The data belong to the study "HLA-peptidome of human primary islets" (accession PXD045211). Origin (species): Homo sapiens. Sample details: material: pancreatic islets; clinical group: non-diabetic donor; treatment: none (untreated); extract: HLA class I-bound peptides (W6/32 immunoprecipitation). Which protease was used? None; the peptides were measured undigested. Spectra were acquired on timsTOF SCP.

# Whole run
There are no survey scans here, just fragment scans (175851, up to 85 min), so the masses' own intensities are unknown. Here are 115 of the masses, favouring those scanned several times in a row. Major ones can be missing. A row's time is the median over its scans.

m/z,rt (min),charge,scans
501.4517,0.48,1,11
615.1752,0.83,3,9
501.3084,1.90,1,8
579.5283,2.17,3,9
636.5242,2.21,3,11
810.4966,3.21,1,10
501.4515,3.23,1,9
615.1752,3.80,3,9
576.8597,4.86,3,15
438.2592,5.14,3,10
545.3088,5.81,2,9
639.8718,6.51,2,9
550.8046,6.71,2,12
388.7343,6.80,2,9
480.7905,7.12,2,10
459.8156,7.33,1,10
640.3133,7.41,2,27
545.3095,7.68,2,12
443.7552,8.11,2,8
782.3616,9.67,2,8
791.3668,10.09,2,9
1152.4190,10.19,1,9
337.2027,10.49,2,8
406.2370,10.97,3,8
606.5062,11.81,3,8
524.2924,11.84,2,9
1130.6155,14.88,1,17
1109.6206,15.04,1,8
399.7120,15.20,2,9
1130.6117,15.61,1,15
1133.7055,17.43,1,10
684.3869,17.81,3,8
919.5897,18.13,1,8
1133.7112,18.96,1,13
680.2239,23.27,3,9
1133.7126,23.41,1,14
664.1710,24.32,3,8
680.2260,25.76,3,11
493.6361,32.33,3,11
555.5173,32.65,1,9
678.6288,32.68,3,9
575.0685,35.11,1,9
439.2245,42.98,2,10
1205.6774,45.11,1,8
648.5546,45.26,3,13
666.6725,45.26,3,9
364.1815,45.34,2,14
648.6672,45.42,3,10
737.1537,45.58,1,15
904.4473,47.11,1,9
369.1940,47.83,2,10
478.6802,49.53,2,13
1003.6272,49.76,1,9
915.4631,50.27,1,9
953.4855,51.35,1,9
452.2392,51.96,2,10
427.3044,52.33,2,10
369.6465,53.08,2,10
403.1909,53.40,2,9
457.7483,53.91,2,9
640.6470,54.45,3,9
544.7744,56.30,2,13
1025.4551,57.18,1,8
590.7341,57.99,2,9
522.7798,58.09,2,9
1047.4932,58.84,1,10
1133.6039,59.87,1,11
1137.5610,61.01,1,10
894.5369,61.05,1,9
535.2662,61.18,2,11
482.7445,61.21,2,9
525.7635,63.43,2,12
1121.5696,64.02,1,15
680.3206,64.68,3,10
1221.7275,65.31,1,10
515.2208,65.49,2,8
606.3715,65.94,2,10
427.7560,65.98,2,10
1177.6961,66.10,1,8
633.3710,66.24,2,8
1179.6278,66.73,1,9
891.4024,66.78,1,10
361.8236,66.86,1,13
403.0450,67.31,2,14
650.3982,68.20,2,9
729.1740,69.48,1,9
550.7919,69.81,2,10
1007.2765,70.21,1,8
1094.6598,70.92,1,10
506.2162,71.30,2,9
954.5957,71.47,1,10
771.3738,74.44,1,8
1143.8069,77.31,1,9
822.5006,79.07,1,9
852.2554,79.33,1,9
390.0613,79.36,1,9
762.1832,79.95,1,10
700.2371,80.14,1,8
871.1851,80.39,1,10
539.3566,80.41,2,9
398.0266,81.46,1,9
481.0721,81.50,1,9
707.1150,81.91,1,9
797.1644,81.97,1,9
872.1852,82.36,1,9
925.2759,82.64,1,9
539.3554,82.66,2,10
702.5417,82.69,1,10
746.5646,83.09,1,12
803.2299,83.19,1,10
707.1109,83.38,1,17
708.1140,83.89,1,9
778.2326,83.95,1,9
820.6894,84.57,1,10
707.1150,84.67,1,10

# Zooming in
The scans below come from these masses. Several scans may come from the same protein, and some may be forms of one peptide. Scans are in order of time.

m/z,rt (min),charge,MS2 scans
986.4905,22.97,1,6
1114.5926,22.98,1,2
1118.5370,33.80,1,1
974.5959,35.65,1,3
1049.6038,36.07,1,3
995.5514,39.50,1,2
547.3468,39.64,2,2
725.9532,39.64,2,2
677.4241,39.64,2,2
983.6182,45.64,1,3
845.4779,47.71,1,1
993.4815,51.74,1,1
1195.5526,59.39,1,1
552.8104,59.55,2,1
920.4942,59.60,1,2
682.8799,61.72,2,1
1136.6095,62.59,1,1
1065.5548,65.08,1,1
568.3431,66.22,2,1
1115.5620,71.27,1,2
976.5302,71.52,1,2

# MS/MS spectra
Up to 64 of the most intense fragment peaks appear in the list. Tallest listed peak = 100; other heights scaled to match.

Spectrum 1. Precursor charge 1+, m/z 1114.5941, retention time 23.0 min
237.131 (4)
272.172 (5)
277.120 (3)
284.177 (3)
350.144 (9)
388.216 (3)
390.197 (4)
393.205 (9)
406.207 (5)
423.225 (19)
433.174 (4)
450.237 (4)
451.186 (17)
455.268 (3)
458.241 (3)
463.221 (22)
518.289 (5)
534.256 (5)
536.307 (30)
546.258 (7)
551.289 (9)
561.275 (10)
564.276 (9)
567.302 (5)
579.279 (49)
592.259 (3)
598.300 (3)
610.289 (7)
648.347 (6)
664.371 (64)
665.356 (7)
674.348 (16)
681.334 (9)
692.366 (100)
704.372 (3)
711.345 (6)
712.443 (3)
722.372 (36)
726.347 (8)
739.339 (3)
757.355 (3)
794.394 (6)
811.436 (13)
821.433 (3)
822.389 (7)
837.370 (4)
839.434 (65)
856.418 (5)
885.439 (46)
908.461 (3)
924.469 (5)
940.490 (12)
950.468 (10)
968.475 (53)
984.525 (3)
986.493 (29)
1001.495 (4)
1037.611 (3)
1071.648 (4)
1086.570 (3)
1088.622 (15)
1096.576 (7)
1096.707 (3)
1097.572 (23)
Proposed peptide: KTYGEIFEK (confident)
Source protein: NADH dehydrogenase [ubiquinone] 1 subunit C2 (NDUFC2, O95298)
Matched peaks: int(FE) at 277.120, y3 at 423.225, b4 at 450.237, int(TYGE) at 451.186, int(YGEI) at 463.221, y4 at 536.307, a5 at 551.289, b5-H2O at 561.275, b5 at 579.279, a6 at 664.371, y5 at 665.356, b6-H2O at 674.348, b6 at 692.366, y6-H2O at 704.372, y6 at 722.372, a7 at 811.436, b7-H2O at 821.433, b7 at 839.434, y7 at 885.439, a8 at 940.490, b8-H2O at 950.468, b8 at 968.475, y8 at 986.493, precursor-H2O at 1096.576, precursor-NH3 at 1097.572

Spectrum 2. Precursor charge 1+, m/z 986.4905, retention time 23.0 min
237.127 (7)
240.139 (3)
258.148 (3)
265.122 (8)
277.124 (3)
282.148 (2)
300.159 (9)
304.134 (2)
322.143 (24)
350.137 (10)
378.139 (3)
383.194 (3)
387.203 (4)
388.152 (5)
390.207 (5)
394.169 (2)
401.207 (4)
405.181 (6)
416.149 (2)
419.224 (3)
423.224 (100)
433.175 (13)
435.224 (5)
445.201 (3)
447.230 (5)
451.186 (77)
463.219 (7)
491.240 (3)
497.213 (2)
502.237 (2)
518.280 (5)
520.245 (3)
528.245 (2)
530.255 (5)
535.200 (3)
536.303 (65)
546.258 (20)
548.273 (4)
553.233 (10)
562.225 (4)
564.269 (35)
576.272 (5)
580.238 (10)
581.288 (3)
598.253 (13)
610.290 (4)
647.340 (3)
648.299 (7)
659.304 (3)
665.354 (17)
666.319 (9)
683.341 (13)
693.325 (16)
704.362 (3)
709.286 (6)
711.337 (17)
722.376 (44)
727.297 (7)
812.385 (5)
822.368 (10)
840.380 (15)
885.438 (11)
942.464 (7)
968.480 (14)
Against scan 1, this peptide measures about 128.10 Da lighter. The peaks in common include that scan's y3, y5, y6 and y7. Moved by the same mass: that scan's b5 to 451.186 (b4 here), b6 to 564.269 (b5 here), b7 to 711.337 (b6 here), b8 to 840.380 (b7 here).
Proposed peptide: TYGEIFEK (confident)
Source protein: NADH dehydrogenase [ubiquinone] 1 subunit C2 (NDUFC2, O95298)
Matched peaks: a2 at 237.127, y2-H2O at 258.148, b2 at 265.122, int(FE) at 277.124, int(GEI-H2O) at 282.148, int(GEI) at 300.159, b3 at 322.143, int(YGE) at 350.137, int(EIF) at 390.207, y3 at 423.224, b4-H2O at 433.175, int(GEIF) at 447.230, b4 at 451.186, int(YGEI) at 463.219, b5-H2O at 546.258, b5 at 564.269, y5-H2O at 647.340, y5 at 665.354, a6 at 683.341, b6-H2O at 693.325, y6-H2O at 704.362, b6 at 711.337, y6 at 722.376, a7 at 812.385, b7-H2O at 822.368, b7 at 840.380, y7 at 885.438, precursor-H2O at 968.480

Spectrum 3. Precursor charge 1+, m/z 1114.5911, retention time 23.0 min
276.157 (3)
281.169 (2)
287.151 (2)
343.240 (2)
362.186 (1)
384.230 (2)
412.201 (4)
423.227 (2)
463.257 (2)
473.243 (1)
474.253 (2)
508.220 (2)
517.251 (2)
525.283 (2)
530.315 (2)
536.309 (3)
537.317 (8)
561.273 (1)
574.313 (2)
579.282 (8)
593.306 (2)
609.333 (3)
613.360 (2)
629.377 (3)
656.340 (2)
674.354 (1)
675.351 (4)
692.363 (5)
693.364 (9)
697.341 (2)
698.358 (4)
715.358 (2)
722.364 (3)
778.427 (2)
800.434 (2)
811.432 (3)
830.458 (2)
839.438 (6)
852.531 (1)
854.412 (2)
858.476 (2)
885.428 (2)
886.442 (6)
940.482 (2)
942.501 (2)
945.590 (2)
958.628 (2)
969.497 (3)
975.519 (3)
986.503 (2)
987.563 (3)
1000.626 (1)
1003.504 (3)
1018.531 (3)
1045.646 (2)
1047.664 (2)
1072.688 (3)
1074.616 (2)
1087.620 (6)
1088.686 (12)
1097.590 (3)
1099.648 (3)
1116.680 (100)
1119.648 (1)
Same precursor as scan 1 and at about the same time. Shared peaks include scan 1's b5, b6, b7, y3, y4, y6, y7 and y8.
Proposed peptide: KTYGEIFEK (confident)
Source protein: NADH dehydrogenase [ubiquinone] 1 subunit C2 (NDUFC2, O95298)
Matched peaks: y2 at 276.157, y3 at 423.227, y4 at 536.309, b5-H2O at 561.273, b5 at 579.282, b6-H2O at 674.354, b6-NH3 at 675.351, b6 at 692.363, y6 at 722.364, a7 at 811.432, b7 at 839.438, y7 at 885.428, y8 at 986.503

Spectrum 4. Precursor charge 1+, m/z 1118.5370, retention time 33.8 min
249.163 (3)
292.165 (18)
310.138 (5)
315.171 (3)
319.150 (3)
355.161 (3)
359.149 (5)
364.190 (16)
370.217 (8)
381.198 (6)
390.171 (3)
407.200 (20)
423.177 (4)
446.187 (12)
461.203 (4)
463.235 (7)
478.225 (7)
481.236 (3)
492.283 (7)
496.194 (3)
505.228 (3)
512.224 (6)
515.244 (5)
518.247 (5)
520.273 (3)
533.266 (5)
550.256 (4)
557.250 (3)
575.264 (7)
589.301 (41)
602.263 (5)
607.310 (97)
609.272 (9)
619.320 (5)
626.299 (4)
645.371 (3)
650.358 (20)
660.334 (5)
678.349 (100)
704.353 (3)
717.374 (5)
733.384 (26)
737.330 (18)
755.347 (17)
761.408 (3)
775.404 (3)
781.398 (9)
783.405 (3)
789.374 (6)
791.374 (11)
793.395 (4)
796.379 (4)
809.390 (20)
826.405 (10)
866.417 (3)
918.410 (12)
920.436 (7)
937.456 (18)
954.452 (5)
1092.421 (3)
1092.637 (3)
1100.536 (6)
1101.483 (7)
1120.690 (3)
Proposed peptide: SLYKDAMQY (confident)
Source protein: Clathrin heavy chain 1 (CLTC, Q00610)
Matched peaks: int(YK) at 292.165, y2 at 310.138, int(KDA) at 315.171, b3 at 364.190, int(YKD) at 407.200, y3-H2O at 423.177, int(YKDA) at 478.225, b4 at 492.283, y4 at 512.224, int(LYKD) at 520.273, b5-H2O at 589.301, b5 at 607.310, a6 at 650.358, b6-H2O at 660.334, b6 at 678.349, y6-H2O at 737.330, y6 at 755.347, a7 at 781.398, b7-H2O at 791.374, b7 at 809.390, y7 at 918.410, b8-NH3 at 920.436, b8 at 937.456, precursor-H2O at 1100.536, precursor-NH3 at 1101.483

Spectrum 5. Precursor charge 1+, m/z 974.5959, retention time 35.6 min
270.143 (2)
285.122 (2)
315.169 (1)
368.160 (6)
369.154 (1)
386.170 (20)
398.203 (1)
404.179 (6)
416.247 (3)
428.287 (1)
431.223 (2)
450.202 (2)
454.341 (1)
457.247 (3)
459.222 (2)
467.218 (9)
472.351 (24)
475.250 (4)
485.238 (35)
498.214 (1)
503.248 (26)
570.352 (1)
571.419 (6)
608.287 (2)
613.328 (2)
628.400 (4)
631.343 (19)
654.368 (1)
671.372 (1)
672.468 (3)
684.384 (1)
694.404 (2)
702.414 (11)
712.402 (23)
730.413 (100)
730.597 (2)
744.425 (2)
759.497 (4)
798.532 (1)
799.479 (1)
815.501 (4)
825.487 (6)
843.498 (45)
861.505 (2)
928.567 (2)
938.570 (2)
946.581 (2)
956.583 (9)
Proposed peptide: SQSTVKVLI (confident)
Source protein: Interleukin enhancer-binding factor 2 (ILF2, Q12905)
Matched peaks: b4-H2O at 386.170, b4 at 404.179, int(STVK) at 416.247, int(TVKV) at 428.287, y4-H2O at 454.341, y4 at 472.351, a5 at 475.250, b5-H2O at 485.238, b5 at 503.248, y5 at 571.419, b6-H2O at 613.328, b6 at 631.343, y6 at 672.468, a7 at 702.414, b7-H2O at 712.402, b7 at 730.413, y7 at 759.497, a8 at 815.501, b8-H2O at 825.487, b8 at 843.498, precursor-H2O at 956.583

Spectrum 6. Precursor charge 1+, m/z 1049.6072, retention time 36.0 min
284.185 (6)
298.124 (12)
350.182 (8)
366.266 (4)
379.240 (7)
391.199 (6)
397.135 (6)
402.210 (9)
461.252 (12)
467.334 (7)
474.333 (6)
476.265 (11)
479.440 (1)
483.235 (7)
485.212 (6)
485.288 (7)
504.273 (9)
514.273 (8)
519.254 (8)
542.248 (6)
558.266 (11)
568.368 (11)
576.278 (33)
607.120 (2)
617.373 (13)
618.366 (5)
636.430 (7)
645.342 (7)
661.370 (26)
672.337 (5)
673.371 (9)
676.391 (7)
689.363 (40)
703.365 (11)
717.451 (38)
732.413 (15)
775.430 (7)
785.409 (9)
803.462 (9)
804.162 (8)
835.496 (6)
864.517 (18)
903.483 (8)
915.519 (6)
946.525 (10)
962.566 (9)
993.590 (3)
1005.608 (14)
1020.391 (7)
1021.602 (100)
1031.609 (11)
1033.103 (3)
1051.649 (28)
Proposed peptide: GQFKDIITK (confident)
Source protein: Clathrin heavy chain 1 (CLTC, Q00610) (or a close relative)
Matched peaks: int(FKD) at 391.199, b4 at 461.252, y4 at 474.333, int(QFKD) at 519.254, b5-H2O at 558.266, b5 at 576.278, a6 at 661.370, b6-NH3 at 672.337, b6 at 689.363, y6 at 717.451, b7-NH3 at 785.409, y7 at 864.517, b8 at 903.483

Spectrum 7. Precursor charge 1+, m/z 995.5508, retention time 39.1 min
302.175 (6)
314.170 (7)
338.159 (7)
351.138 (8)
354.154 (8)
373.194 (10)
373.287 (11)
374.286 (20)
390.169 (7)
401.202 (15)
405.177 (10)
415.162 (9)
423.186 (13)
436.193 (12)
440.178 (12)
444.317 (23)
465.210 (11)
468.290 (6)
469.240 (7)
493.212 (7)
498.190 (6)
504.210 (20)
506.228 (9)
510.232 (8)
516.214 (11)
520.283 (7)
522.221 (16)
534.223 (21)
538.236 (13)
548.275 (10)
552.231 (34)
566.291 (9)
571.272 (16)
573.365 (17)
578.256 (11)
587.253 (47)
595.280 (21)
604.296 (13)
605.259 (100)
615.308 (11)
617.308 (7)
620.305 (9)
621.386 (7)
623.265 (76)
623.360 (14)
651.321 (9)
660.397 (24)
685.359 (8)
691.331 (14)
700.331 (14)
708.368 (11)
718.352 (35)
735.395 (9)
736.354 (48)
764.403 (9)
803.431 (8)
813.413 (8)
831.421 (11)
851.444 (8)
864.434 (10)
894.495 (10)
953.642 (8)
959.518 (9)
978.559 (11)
Proposed peptide: TSFSEALLK (confident)
Source protein: Interleukin enhancer-binding factor 2 (ILF2, Q12905)
Matched peaks: int(EAL) at 314.170, y3 at 373.287, int(SEAL) at 401.202, b4-H2O at 405.177, b4 at 423.186, y4 at 444.317, b5-H2O at 534.223, b5 at 552.231, y5 at 573.365, a6 at 595.280, b6-H2O at 605.259, b6 at 623.265, y6 at 660.397, a7 at 708.368, b7-H2O at 718.352, b7 at 736.354, b8-H2O at 831.421, y8 at 894.495

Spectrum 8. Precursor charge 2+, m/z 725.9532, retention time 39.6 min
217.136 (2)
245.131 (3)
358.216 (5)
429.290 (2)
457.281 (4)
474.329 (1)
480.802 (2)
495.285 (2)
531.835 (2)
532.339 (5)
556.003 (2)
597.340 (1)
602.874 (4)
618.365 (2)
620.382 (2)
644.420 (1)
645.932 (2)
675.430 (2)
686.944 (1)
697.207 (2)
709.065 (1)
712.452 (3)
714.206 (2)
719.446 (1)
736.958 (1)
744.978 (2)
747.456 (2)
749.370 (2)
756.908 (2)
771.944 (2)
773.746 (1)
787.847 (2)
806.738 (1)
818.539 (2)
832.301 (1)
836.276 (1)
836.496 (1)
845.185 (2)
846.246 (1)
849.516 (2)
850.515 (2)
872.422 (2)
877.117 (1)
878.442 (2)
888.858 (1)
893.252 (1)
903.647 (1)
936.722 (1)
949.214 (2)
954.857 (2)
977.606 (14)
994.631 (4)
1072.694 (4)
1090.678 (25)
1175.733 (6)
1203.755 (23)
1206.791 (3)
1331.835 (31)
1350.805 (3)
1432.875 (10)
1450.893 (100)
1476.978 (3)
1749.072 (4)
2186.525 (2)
Proposed peptide: PFLVVRHQLLKT (confident)
Source protein: Cytochrome c oxidase subunit 7C, mitochondrial (COX7C, P15954)
Matched peaks: a2 at 217.136, b2 at 245.131, b3 at 358.216, a4 at 429.290, b4 at 457.281, y4 at 474.329, b6 at 712.452, b7 at 849.516, b8 at 977.606, y8 at 994.631, b9-H2O at 1072.694, b9 at 1090.678, b10 at 1203.755, y10 at 1206.791, b11 at 1331.835, precursor at 1450.893

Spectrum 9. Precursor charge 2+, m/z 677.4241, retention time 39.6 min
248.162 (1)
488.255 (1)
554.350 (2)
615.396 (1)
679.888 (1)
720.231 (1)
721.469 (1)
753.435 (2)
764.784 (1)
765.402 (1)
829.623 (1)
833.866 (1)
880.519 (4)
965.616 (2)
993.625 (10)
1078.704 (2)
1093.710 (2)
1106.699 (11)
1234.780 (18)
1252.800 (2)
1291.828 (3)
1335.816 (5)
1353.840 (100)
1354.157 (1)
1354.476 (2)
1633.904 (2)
Against scan 8, the neutral mass is about 97.06 Da lighter. Shifted by that mass: that scan's b6 to 615.396 (b5 here), b9 to 993.625 (b8 here), b10 to 1106.699 (b9 here), b11 to 1234.780 (b10 here).
Proposed peptide: FLVVRHQLLKT (confident)
Source protein: Cytochrome c oxidase subunit 7C, mitochondrial (COX7C, P15954)
Matched peaks: y2 at 248.162, b5 at 615.396, b7 at 880.519, a8 at 965.616, b8 at 993.625, a9 at 1078.704, y9 at 1093.710, b9 at 1106.699, b10 at 1234.780, precursor at 1353.840

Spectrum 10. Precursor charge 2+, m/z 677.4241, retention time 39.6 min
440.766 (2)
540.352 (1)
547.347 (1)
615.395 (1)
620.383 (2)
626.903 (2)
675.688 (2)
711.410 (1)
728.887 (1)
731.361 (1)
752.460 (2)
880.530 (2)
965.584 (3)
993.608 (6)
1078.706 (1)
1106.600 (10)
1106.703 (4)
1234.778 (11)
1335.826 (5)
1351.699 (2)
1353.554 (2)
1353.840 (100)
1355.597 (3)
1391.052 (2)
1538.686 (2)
Same precursor as scan 9 and at about the same time. Shared peaks include that scan's b5, b7, b8, b9 and b10.
Proposed peptide: FLVVRHQLLKT (confident)
Source protein: Cytochrome c oxidase subunit 7C, mitochondrial (COX7C, P15954)
Matched peaks: b7 2+ at 440.766, y9 2+ at 547.347, b5 at 615.395, b6 at 752.460, b7 at 880.530, b8 at 993.608, a9 at 1078.706, b9 at 1106.703, b10 at 1234.778, precursor at 1353.840

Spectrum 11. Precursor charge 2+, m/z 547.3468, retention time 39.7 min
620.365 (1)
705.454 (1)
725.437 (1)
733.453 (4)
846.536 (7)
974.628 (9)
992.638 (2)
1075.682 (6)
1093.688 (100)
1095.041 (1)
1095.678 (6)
Against scan 9, this peptide measures about 260.15 Da lighter. Shifted by that mass: scan 9's b7 to 620.365 (b5 here), b8 to 733.453 (b6 here), b9 to 846.536 (b7 here), b10 to 974.628 (b8 here).
Proposed peptide: VVRHQLLKT (confident)
Source protein: Cytochrome c oxidase subunit 7C, mitochondrial (COX7C, P15954)
Matched peaks: b5 at 620.365, a6 at 705.454, b6 at 733.453, b7 at 846.536, b8 at 974.628, precursor at 1093.688

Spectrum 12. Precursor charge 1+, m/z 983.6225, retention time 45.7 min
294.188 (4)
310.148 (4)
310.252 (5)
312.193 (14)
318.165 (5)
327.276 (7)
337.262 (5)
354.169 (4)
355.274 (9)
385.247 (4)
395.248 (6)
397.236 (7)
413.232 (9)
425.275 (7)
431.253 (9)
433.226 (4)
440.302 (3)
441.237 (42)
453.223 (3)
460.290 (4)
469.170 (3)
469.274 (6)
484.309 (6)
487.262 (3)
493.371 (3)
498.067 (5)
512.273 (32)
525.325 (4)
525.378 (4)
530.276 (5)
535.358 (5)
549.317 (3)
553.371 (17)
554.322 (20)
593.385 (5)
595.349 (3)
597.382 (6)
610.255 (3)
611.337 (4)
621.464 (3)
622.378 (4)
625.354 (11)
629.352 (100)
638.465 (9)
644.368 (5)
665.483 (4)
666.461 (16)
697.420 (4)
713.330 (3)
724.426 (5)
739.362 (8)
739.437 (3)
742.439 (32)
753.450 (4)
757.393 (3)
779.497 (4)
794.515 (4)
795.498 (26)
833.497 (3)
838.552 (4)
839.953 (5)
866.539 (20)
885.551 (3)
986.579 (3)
Proposed peptide: KILPTLEAV (confident)
Source protein: Interleukin enhancer-binding factor 2 (ILF2, Q12905)
Matched peaks: int(LPT-H2O) at 294.188, int(LPT) at 312.193, y3 at 318.165, a3 at 327.276, b3 at 355.274, y4-H2O at 413.232, int(ILPT) at 425.275, y4 at 431.253, int(PTLE) at 441.237, int(PTLEA) at 512.273, a5 at 525.378, b5-H2O at 535.358, b5 at 553.371, y6-H2O at 611.337, y6 at 629.352, a6 at 638.465, b6 at 666.461, y7-H2O at 724.426, y7 at 742.439, b7 at 795.498, a8 at 838.552, b8 at 866.539

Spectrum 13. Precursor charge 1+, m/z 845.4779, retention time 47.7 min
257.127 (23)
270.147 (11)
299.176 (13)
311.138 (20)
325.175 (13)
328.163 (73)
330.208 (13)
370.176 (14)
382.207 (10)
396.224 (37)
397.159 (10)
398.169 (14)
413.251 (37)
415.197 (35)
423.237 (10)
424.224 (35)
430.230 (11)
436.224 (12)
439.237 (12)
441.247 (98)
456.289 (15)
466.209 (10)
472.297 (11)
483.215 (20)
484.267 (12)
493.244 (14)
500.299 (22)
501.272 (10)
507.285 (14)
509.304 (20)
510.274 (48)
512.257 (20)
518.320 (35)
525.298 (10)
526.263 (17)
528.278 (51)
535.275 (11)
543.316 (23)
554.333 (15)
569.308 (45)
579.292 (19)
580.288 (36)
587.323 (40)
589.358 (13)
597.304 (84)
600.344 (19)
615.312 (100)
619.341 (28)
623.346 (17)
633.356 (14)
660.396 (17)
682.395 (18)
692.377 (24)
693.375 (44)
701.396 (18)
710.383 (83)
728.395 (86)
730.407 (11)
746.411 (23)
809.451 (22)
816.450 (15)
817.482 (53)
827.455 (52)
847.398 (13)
Proposed peptide: GQAALSSLV (confident)
Source protein: Myocyte-specific enhancer factor 2A (MEF2A, Q02078)
Matched peaks: b3 at 257.127, b4-NH3 at 311.138, b4 at 328.163, a5 at 413.251, b5-H2O at 423.237, b5-NH3 at 424.224, b5 at 441.247, b6-H2O at 510.274, y5 at 518.320, b6 at 528.278, a7 at 587.323, y6 at 589.358, b7-H2O at 597.304, b7 at 615.312, y7 at 660.396, b8-H2O at 710.383, b8 at 728.395

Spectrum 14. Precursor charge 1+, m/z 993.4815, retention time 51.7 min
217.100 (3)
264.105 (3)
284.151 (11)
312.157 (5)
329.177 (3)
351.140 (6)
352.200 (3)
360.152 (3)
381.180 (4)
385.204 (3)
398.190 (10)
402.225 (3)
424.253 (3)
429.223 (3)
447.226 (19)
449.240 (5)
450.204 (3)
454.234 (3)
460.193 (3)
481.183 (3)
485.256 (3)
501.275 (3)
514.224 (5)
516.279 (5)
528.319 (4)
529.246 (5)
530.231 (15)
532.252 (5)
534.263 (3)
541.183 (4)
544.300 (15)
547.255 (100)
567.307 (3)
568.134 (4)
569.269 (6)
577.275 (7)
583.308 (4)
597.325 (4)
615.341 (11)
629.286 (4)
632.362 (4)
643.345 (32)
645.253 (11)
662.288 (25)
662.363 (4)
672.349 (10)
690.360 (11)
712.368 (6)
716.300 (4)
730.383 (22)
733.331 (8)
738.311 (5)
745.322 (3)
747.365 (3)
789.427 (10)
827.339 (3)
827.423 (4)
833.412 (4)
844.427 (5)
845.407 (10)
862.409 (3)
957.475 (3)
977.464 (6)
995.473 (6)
Proposed peptide: FLADPVSNM (confident)
Source protein: Protein YIF1B (YIF1B, Q5BJH7)
Matched peaks: y2 at 264.105, int(DPV) at 312.157, y3 at 351.140, b4-H2O at 429.223, b4 at 447.226, y4 at 450.204, y5-H2O at 529.246, y5-NH3 at 530.231, y5 at 547.255, b6 at 643.345, y6-NH3 at 645.253, y6 at 662.288, b7-H2O at 712.368, y7-NH3 at 716.300, b7 at 730.383, y7 at 733.331, b8-NH3 at 827.423, b8 at 844.427

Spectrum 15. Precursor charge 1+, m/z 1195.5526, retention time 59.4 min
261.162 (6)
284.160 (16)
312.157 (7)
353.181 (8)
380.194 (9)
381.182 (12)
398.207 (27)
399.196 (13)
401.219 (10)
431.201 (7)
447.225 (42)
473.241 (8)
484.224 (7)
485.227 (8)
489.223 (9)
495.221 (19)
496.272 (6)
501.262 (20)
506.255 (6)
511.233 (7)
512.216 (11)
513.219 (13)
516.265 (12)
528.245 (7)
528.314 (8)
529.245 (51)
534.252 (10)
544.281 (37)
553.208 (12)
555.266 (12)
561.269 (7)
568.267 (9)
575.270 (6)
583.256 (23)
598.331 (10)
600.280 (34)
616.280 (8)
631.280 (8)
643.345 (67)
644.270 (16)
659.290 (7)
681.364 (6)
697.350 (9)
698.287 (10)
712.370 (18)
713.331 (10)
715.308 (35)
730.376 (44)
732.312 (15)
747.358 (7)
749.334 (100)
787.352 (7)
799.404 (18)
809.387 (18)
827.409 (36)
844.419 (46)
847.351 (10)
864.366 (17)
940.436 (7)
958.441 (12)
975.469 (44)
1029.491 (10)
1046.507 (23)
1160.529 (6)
Against scan 14, the neutral mass is about 202.07 Da heavier. The peaks in common include that scan's b4, b6, b7 and b8. Shifted by that mass: that scan's y3 to 553.208 (y5 here), y5 to 749.334 (y7 here), y6 to 864.366 (y8 here).
Proposed peptide: FLADPVSNMAM (confident)
Source protein: Protein YIF1B (YIF1B, Q5BJH7)
Matched peaks: b2 at 261.162, int(PVS) at 284.160, int(DPV) at 312.157, int(PVSN) at 398.207, b4 at 447.225, int(PVSNM) at 529.245, b5 at 544.281, y5 at 553.208, int(PVSNMA) at 600.280, b6 at 643.345, b7-H2O at 712.370, b7 at 730.376, y7-NH3 at 732.312, y7 at 749.334, b8-NH3 at 827.409, b8 at 844.419, y8-NH3 at 847.351, y8 at 864.366, b9-NH3 at 958.441, b9 at 975.469, b10-NH3 at 1029.491, b10 at 1046.507

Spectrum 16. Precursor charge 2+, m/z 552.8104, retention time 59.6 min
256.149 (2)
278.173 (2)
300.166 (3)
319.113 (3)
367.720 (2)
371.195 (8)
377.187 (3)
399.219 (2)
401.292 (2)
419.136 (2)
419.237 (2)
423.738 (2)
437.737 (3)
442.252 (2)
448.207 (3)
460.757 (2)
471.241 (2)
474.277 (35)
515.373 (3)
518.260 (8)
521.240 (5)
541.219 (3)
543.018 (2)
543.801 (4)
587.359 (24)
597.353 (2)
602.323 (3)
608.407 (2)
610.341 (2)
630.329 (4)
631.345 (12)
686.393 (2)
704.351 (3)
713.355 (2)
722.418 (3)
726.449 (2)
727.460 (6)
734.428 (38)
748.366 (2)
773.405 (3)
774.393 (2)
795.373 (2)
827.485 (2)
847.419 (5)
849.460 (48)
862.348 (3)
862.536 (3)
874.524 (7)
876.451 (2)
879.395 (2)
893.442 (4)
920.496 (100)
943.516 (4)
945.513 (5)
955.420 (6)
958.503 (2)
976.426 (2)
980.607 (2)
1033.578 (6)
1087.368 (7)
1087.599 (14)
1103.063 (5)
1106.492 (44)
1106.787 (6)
Proposed peptide: ALADFLPVMK (confident)
Source protein: Mediator of RNA polymerase II transcription subunit 23 (MED23, Q9ULK4)
Matched peaks: y6 2+ at 367.720, b4 at 371.195, y8 2+ at 460.757, y4 at 474.277, b5 at 518.260, precursor-H2O 2+ at 543.801, y5 at 587.359, b6 at 631.345, y6 at 734.428, b8 at 827.485, y7 at 849.460, y8 at 920.496, b9 at 958.503, y9 at 1033.578

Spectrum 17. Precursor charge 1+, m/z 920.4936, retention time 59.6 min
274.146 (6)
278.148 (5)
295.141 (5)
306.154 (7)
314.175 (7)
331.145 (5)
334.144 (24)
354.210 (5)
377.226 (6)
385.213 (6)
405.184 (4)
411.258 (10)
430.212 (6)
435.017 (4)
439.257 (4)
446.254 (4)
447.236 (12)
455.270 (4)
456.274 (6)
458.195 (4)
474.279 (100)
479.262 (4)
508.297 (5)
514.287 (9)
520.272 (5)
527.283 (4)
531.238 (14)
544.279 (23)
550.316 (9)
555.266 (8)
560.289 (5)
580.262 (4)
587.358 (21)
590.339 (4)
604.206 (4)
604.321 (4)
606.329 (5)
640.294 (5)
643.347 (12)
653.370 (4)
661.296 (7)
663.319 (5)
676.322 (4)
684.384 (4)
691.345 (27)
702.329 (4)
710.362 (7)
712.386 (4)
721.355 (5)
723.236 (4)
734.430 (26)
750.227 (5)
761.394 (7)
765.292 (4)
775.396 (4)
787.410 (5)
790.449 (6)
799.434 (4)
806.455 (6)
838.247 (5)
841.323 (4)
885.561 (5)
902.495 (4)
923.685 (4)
Against scan 16, this peptide measures about 184.12 Da lighter. The peaks in common include that scan's y4, y5 and y6. Shifted by that mass: scan 16's b5 to 334.144 (b3 here), b6 to 447.236 (b4 here).
Proposed peptide: ADFLPVMK (confident)
Source protein: Mediator of RNA polymerase II transcription subunit 23 (MED23, Q9ULK4)
Matched peaks: y2 at 278.148, a3 at 306.154, b3 at 334.144, y3 at 377.226, b4 at 447.236, y4 at 474.279, b5 at 544.279, y5 at 587.358, b6 at 643.347, y6 at 734.430, precursor-H2O at 902.495

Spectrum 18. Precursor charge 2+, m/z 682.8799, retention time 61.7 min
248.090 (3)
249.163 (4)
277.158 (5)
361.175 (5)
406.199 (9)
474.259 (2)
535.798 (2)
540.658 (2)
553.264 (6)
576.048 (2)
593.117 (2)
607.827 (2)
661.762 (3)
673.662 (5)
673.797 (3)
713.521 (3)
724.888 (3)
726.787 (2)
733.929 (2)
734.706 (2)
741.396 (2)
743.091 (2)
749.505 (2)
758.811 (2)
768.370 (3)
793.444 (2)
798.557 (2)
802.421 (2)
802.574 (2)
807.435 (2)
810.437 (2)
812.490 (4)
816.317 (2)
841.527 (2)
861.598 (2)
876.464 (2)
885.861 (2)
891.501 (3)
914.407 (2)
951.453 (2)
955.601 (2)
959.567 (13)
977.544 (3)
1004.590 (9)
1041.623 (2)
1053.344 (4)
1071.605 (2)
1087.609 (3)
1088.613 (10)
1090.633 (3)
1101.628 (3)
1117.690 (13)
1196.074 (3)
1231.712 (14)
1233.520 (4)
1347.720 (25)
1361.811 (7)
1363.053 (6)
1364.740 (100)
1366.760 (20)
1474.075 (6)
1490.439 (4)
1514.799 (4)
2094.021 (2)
Proposed peptide: YLEFKPLLLND (confident)
Source protein: Clathrin heavy chain 1 (CLTC, Q00610)
Matched peaks: y2 at 248.090, a2 at 249.163, b2 at 277.158, y3 at 361.175, b3 at 406.199, y4 at 474.259, y9-H2O 2+ at 535.798, b4 at 553.264, y7 at 812.490, b7 at 891.501, y8 at 959.567, b8 at 1004.590, y9-NH3 at 1071.605, y9 at 1088.613, b9 at 1117.690, b10 at 1231.712, precursor at 1364.740

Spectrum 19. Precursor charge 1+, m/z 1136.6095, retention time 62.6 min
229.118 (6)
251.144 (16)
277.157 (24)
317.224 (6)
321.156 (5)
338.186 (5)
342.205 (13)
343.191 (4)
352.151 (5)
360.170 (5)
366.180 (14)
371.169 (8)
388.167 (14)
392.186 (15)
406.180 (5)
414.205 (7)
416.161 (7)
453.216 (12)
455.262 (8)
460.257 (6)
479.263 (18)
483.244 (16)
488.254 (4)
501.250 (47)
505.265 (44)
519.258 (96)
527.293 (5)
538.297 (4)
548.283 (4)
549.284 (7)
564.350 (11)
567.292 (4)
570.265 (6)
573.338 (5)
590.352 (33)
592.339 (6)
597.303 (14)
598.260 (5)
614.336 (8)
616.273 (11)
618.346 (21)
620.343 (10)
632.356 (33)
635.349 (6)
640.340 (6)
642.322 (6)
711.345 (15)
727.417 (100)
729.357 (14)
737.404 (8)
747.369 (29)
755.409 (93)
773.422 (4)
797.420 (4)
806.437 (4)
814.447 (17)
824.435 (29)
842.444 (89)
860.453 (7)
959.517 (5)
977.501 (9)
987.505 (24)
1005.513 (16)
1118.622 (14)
Proposed peptide: YLLDLHSYL (confident)
Source protein: E3 ubiquitin-protein ligase MARCHF6 (MARCHF6, O60337)
Matched peaks: int(LD) at 229.118, b2 at 277.157, int(LHS) at 338.186, int(LLD) at 342.205, int(DLH) at 366.180, int(HSY) at 388.167, int(DLHS) at 453.216, int(LDLH) at 479.263, y4-H2O at 501.250, b4 at 505.265, y4 at 519.258, a5 at 590.352, y5-H2O at 614.336, b5 at 618.346, y5 at 632.356, a6 at 727.417, y6-H2O at 729.357, b6-H2O at 737.404, y6 at 747.369, b6 at 755.409, a7 at 814.447, b7-H2O at 824.435, b7 at 842.444, y7 at 860.453, a8 at 977.501, b8-H2O at 987.505, b8 at 1005.513

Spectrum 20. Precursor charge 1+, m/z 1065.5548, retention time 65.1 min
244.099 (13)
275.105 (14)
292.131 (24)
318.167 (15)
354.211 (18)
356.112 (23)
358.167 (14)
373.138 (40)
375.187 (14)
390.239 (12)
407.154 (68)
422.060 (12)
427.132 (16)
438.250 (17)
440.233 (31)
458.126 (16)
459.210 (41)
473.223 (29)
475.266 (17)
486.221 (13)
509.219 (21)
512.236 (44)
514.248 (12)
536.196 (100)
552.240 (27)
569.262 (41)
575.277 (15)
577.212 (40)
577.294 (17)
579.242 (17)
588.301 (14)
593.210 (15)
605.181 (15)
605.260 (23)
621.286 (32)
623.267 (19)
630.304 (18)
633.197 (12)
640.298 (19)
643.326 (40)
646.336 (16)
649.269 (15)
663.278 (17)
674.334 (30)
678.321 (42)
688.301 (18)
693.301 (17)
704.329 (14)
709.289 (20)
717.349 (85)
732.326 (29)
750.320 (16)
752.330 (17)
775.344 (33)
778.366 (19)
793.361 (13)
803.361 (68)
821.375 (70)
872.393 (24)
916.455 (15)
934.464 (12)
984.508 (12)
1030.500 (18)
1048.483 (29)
Proposed peptide: YQDELTALL (confident)
Source protein: LIM domain-containing protein ajuba (AJUBA, Q96IF1)
Matched peaks: b2 at 292.131, int(QDE) at 373.138, b3 at 407.154, int(DELT) at 459.210, int(QDEL) at 486.221, b4 at 536.196, a5 at 621.286, b5 at 649.269, b6-H2O at 732.326, b6 at 750.320, a7 at 793.361, b7-H2O at 803.361, b7 at 821.375, b8-H2O at 916.455, b8 at 934.464, precursor-NH3 at 1048.483

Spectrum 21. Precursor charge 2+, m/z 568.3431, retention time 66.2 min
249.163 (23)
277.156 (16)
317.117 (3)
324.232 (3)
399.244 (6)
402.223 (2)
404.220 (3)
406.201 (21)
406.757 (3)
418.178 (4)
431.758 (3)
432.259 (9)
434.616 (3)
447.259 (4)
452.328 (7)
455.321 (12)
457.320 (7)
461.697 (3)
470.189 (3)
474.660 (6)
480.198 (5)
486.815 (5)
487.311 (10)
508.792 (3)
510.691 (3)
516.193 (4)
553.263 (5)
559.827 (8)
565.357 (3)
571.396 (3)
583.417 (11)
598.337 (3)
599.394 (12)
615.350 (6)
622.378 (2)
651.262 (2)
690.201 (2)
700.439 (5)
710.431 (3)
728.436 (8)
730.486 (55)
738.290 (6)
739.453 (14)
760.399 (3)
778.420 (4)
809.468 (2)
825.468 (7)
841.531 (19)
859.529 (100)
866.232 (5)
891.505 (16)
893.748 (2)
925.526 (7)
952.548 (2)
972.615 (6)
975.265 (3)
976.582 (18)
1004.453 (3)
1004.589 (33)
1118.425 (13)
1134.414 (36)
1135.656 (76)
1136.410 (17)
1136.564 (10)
Relative to scan 18, the neutral mass is about 229.07 Da lighter. The peaks in common include scan 18's b2, b3, b4, b7 and b8. Shifted by that mass: scan 18's y7 to 583.417 (y5 here), y8 to 730.486 (y6 here), y9 to 859.529 (y7 here).
Proposed peptide: YLEFKPLLL (confident)
Source protein: Clathrin heavy chain 1 (CLTC, Q00610)
Matched peaks: a2 at 249.163, b2 at 277.156, int(PLL) at 324.232, b3 at 406.201, int(KPLL) at 452.328, y4 at 455.321, y8 2+ at 486.815, b4 at 553.263, precursor-NH3 2+ at 559.827, y5 at 583.417, y6 at 730.486, b6-H2O at 760.399, b6 at 778.420, y7-H2O at 841.531, y7 at 859.529, b7 at 891.505, y8 at 972.615, a8 at 976.582, b8 at 1004.589

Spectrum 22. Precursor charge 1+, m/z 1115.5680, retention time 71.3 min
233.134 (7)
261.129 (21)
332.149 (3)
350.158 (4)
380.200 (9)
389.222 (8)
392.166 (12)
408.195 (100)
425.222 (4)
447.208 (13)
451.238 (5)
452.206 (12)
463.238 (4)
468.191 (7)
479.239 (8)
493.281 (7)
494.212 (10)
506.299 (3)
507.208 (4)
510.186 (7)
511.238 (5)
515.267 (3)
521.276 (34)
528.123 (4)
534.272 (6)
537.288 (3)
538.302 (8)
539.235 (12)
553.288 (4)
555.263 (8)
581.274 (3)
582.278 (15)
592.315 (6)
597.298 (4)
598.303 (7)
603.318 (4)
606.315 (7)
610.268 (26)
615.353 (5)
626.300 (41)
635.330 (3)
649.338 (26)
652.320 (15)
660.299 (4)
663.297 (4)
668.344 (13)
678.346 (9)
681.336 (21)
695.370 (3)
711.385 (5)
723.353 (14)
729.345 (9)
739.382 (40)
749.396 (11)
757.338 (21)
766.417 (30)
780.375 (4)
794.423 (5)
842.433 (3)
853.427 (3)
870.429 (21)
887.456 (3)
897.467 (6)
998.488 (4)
Proposed peptide: FAMPYFIQV (confident)
Source protein: Clathrin heavy chain 1 (CLTC, Q00610)
Matched peaks: b3 at 350.158, int(FIQ) at 389.222, int(MPY) at 392.166, int(PYF) at 408.195, b4 at 447.208, y4 at 506.299, int(PYFI) at 521.276, int(MPYF) at 539.235, a5 at 582.278, b5 at 610.268, int(PYFIQ) at 649.338, a6 at 729.345, y6-NH3 at 749.396, b6 at 757.338, y6 at 766.417, a7 at 842.433, b7 at 870.429, y7 at 897.467, b8 at 998.488

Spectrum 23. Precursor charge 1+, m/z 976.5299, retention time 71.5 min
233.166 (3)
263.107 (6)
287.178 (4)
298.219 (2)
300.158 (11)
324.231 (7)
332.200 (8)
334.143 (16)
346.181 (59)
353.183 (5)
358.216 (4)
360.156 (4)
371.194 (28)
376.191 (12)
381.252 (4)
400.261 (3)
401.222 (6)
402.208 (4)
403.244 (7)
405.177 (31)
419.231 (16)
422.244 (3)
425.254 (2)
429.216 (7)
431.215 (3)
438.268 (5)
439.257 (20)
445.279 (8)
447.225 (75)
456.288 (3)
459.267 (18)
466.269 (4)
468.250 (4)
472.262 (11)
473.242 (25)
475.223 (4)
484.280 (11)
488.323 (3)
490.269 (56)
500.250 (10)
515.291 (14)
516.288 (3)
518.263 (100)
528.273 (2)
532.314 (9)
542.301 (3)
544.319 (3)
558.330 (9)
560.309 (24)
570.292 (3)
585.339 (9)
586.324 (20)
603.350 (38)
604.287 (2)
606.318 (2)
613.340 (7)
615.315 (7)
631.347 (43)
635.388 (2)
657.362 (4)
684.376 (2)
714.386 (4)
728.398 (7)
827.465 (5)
Relative to scan 16, this peptide measures about 128.08 Da lighter. Recurring here: that scan's b4, b5 and b6. Moved by the same mass: scan 16's y5 to 459.267 (y4 here).
Proposed peptide: ALADFLPVM (confident)
Source protein: Mediator of RNA polymerase II transcription subunit 23 (MED23, Q9ULK4)
Matched peaks: int(LAD) at 300.158, int(ADF) at 334.143, y3 at 346.181, b4-H2O at 353.183, int(FLP) at 358.216, b4 at 371.194, int(DFL) at 376.191, int(LADF) at 447.225, y4 at 459.267, int(DFLP) at 473.242, a5 at 490.269, b5-H2O at 500.250, b5 at 518.263, a6 at 603.350, b6-H2O at 613.340, b6 at 631.347, b7 at 728.398, b8 at 827.465

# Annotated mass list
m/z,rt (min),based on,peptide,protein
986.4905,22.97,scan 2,TYGEIFEK,NDUFC2
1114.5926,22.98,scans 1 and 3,KTYGEIFEK,NDUFC2
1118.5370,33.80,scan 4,SLYKDAMQY,CLTC
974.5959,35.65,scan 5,SQSTVKVLI,ILF2
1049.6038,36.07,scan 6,GQFKDIITK,CLTC (or a close relative)
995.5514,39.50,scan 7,TSFSEALLK,ILF2
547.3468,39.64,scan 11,VVRHQLLKT,COX7C
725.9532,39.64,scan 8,PFLVVRHQLLKT,COX7C
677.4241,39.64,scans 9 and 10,FLVVRHQLLKT,COX7C
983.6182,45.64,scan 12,KILPTLEAV,ILF2
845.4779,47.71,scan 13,GQAALSSLV,MEF2A
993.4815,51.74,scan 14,FLADPVSNM,YIF1B
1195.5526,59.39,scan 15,FLADPVSNMAM,YIF1B
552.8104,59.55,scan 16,ALADFLPVMK,MED23
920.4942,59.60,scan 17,ADFLPVMK,MED23
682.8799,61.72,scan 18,YLEFKPLLLND,CLTC
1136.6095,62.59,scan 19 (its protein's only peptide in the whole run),YLLDLHSYL,MARCHF6 (rests on one peptide)
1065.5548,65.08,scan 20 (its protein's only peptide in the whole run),YQDELTALL,AJUBA (rests on one peptide)
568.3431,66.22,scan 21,YLEFKPLLL,CLTC
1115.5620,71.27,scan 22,FAMPYFIQV,CLTC
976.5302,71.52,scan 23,ALADFLPVM,MED23

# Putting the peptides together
- Scans 1, 2 and 3: 2 peptides of NADH dehydrogenase [ubiquinone] 1 subunit C2 (NDUFC2, O95298). These scans cover residues 106-114 of its 119 residues.
- Scans 4, 6, 18, 21 and 22: 5 peptides of Clathrin heavy chain 1 (CLTC, Q00610). These scans cover residues 1389-1397, 1411-1421, 1532-1540 and 1594-1602 of its 1675 residues. 1 of the peptides could also come from a close relative.
- Scans 5, 7 and 12: 3 peptides of Interleukin enhancer-binding factor 2 (ILF2, Q12905). These scans cover residues 51-59, 127-135 and 216-224 of its 390 residues.
- Scans 8, 9, 10 and 11: 3 peptides of Cytochrome c oxidase subunit 7C, mitochondrial (COX7C, P15954). These scans cover residues 52-63 of its 63 residues.
- Scans 14 and 15: 2 peptides of Protein YIF1B (YIF1B, Q5BJH7). These scans cover residues 72-82 of its 314 residues.
- Scans 16, 17 and 23: 3 peptides of Mediator of RNA polymerase II transcription subunit 23 (MED23, Q9ULK4). These scans cover residues 388-397 of its 1368 residues.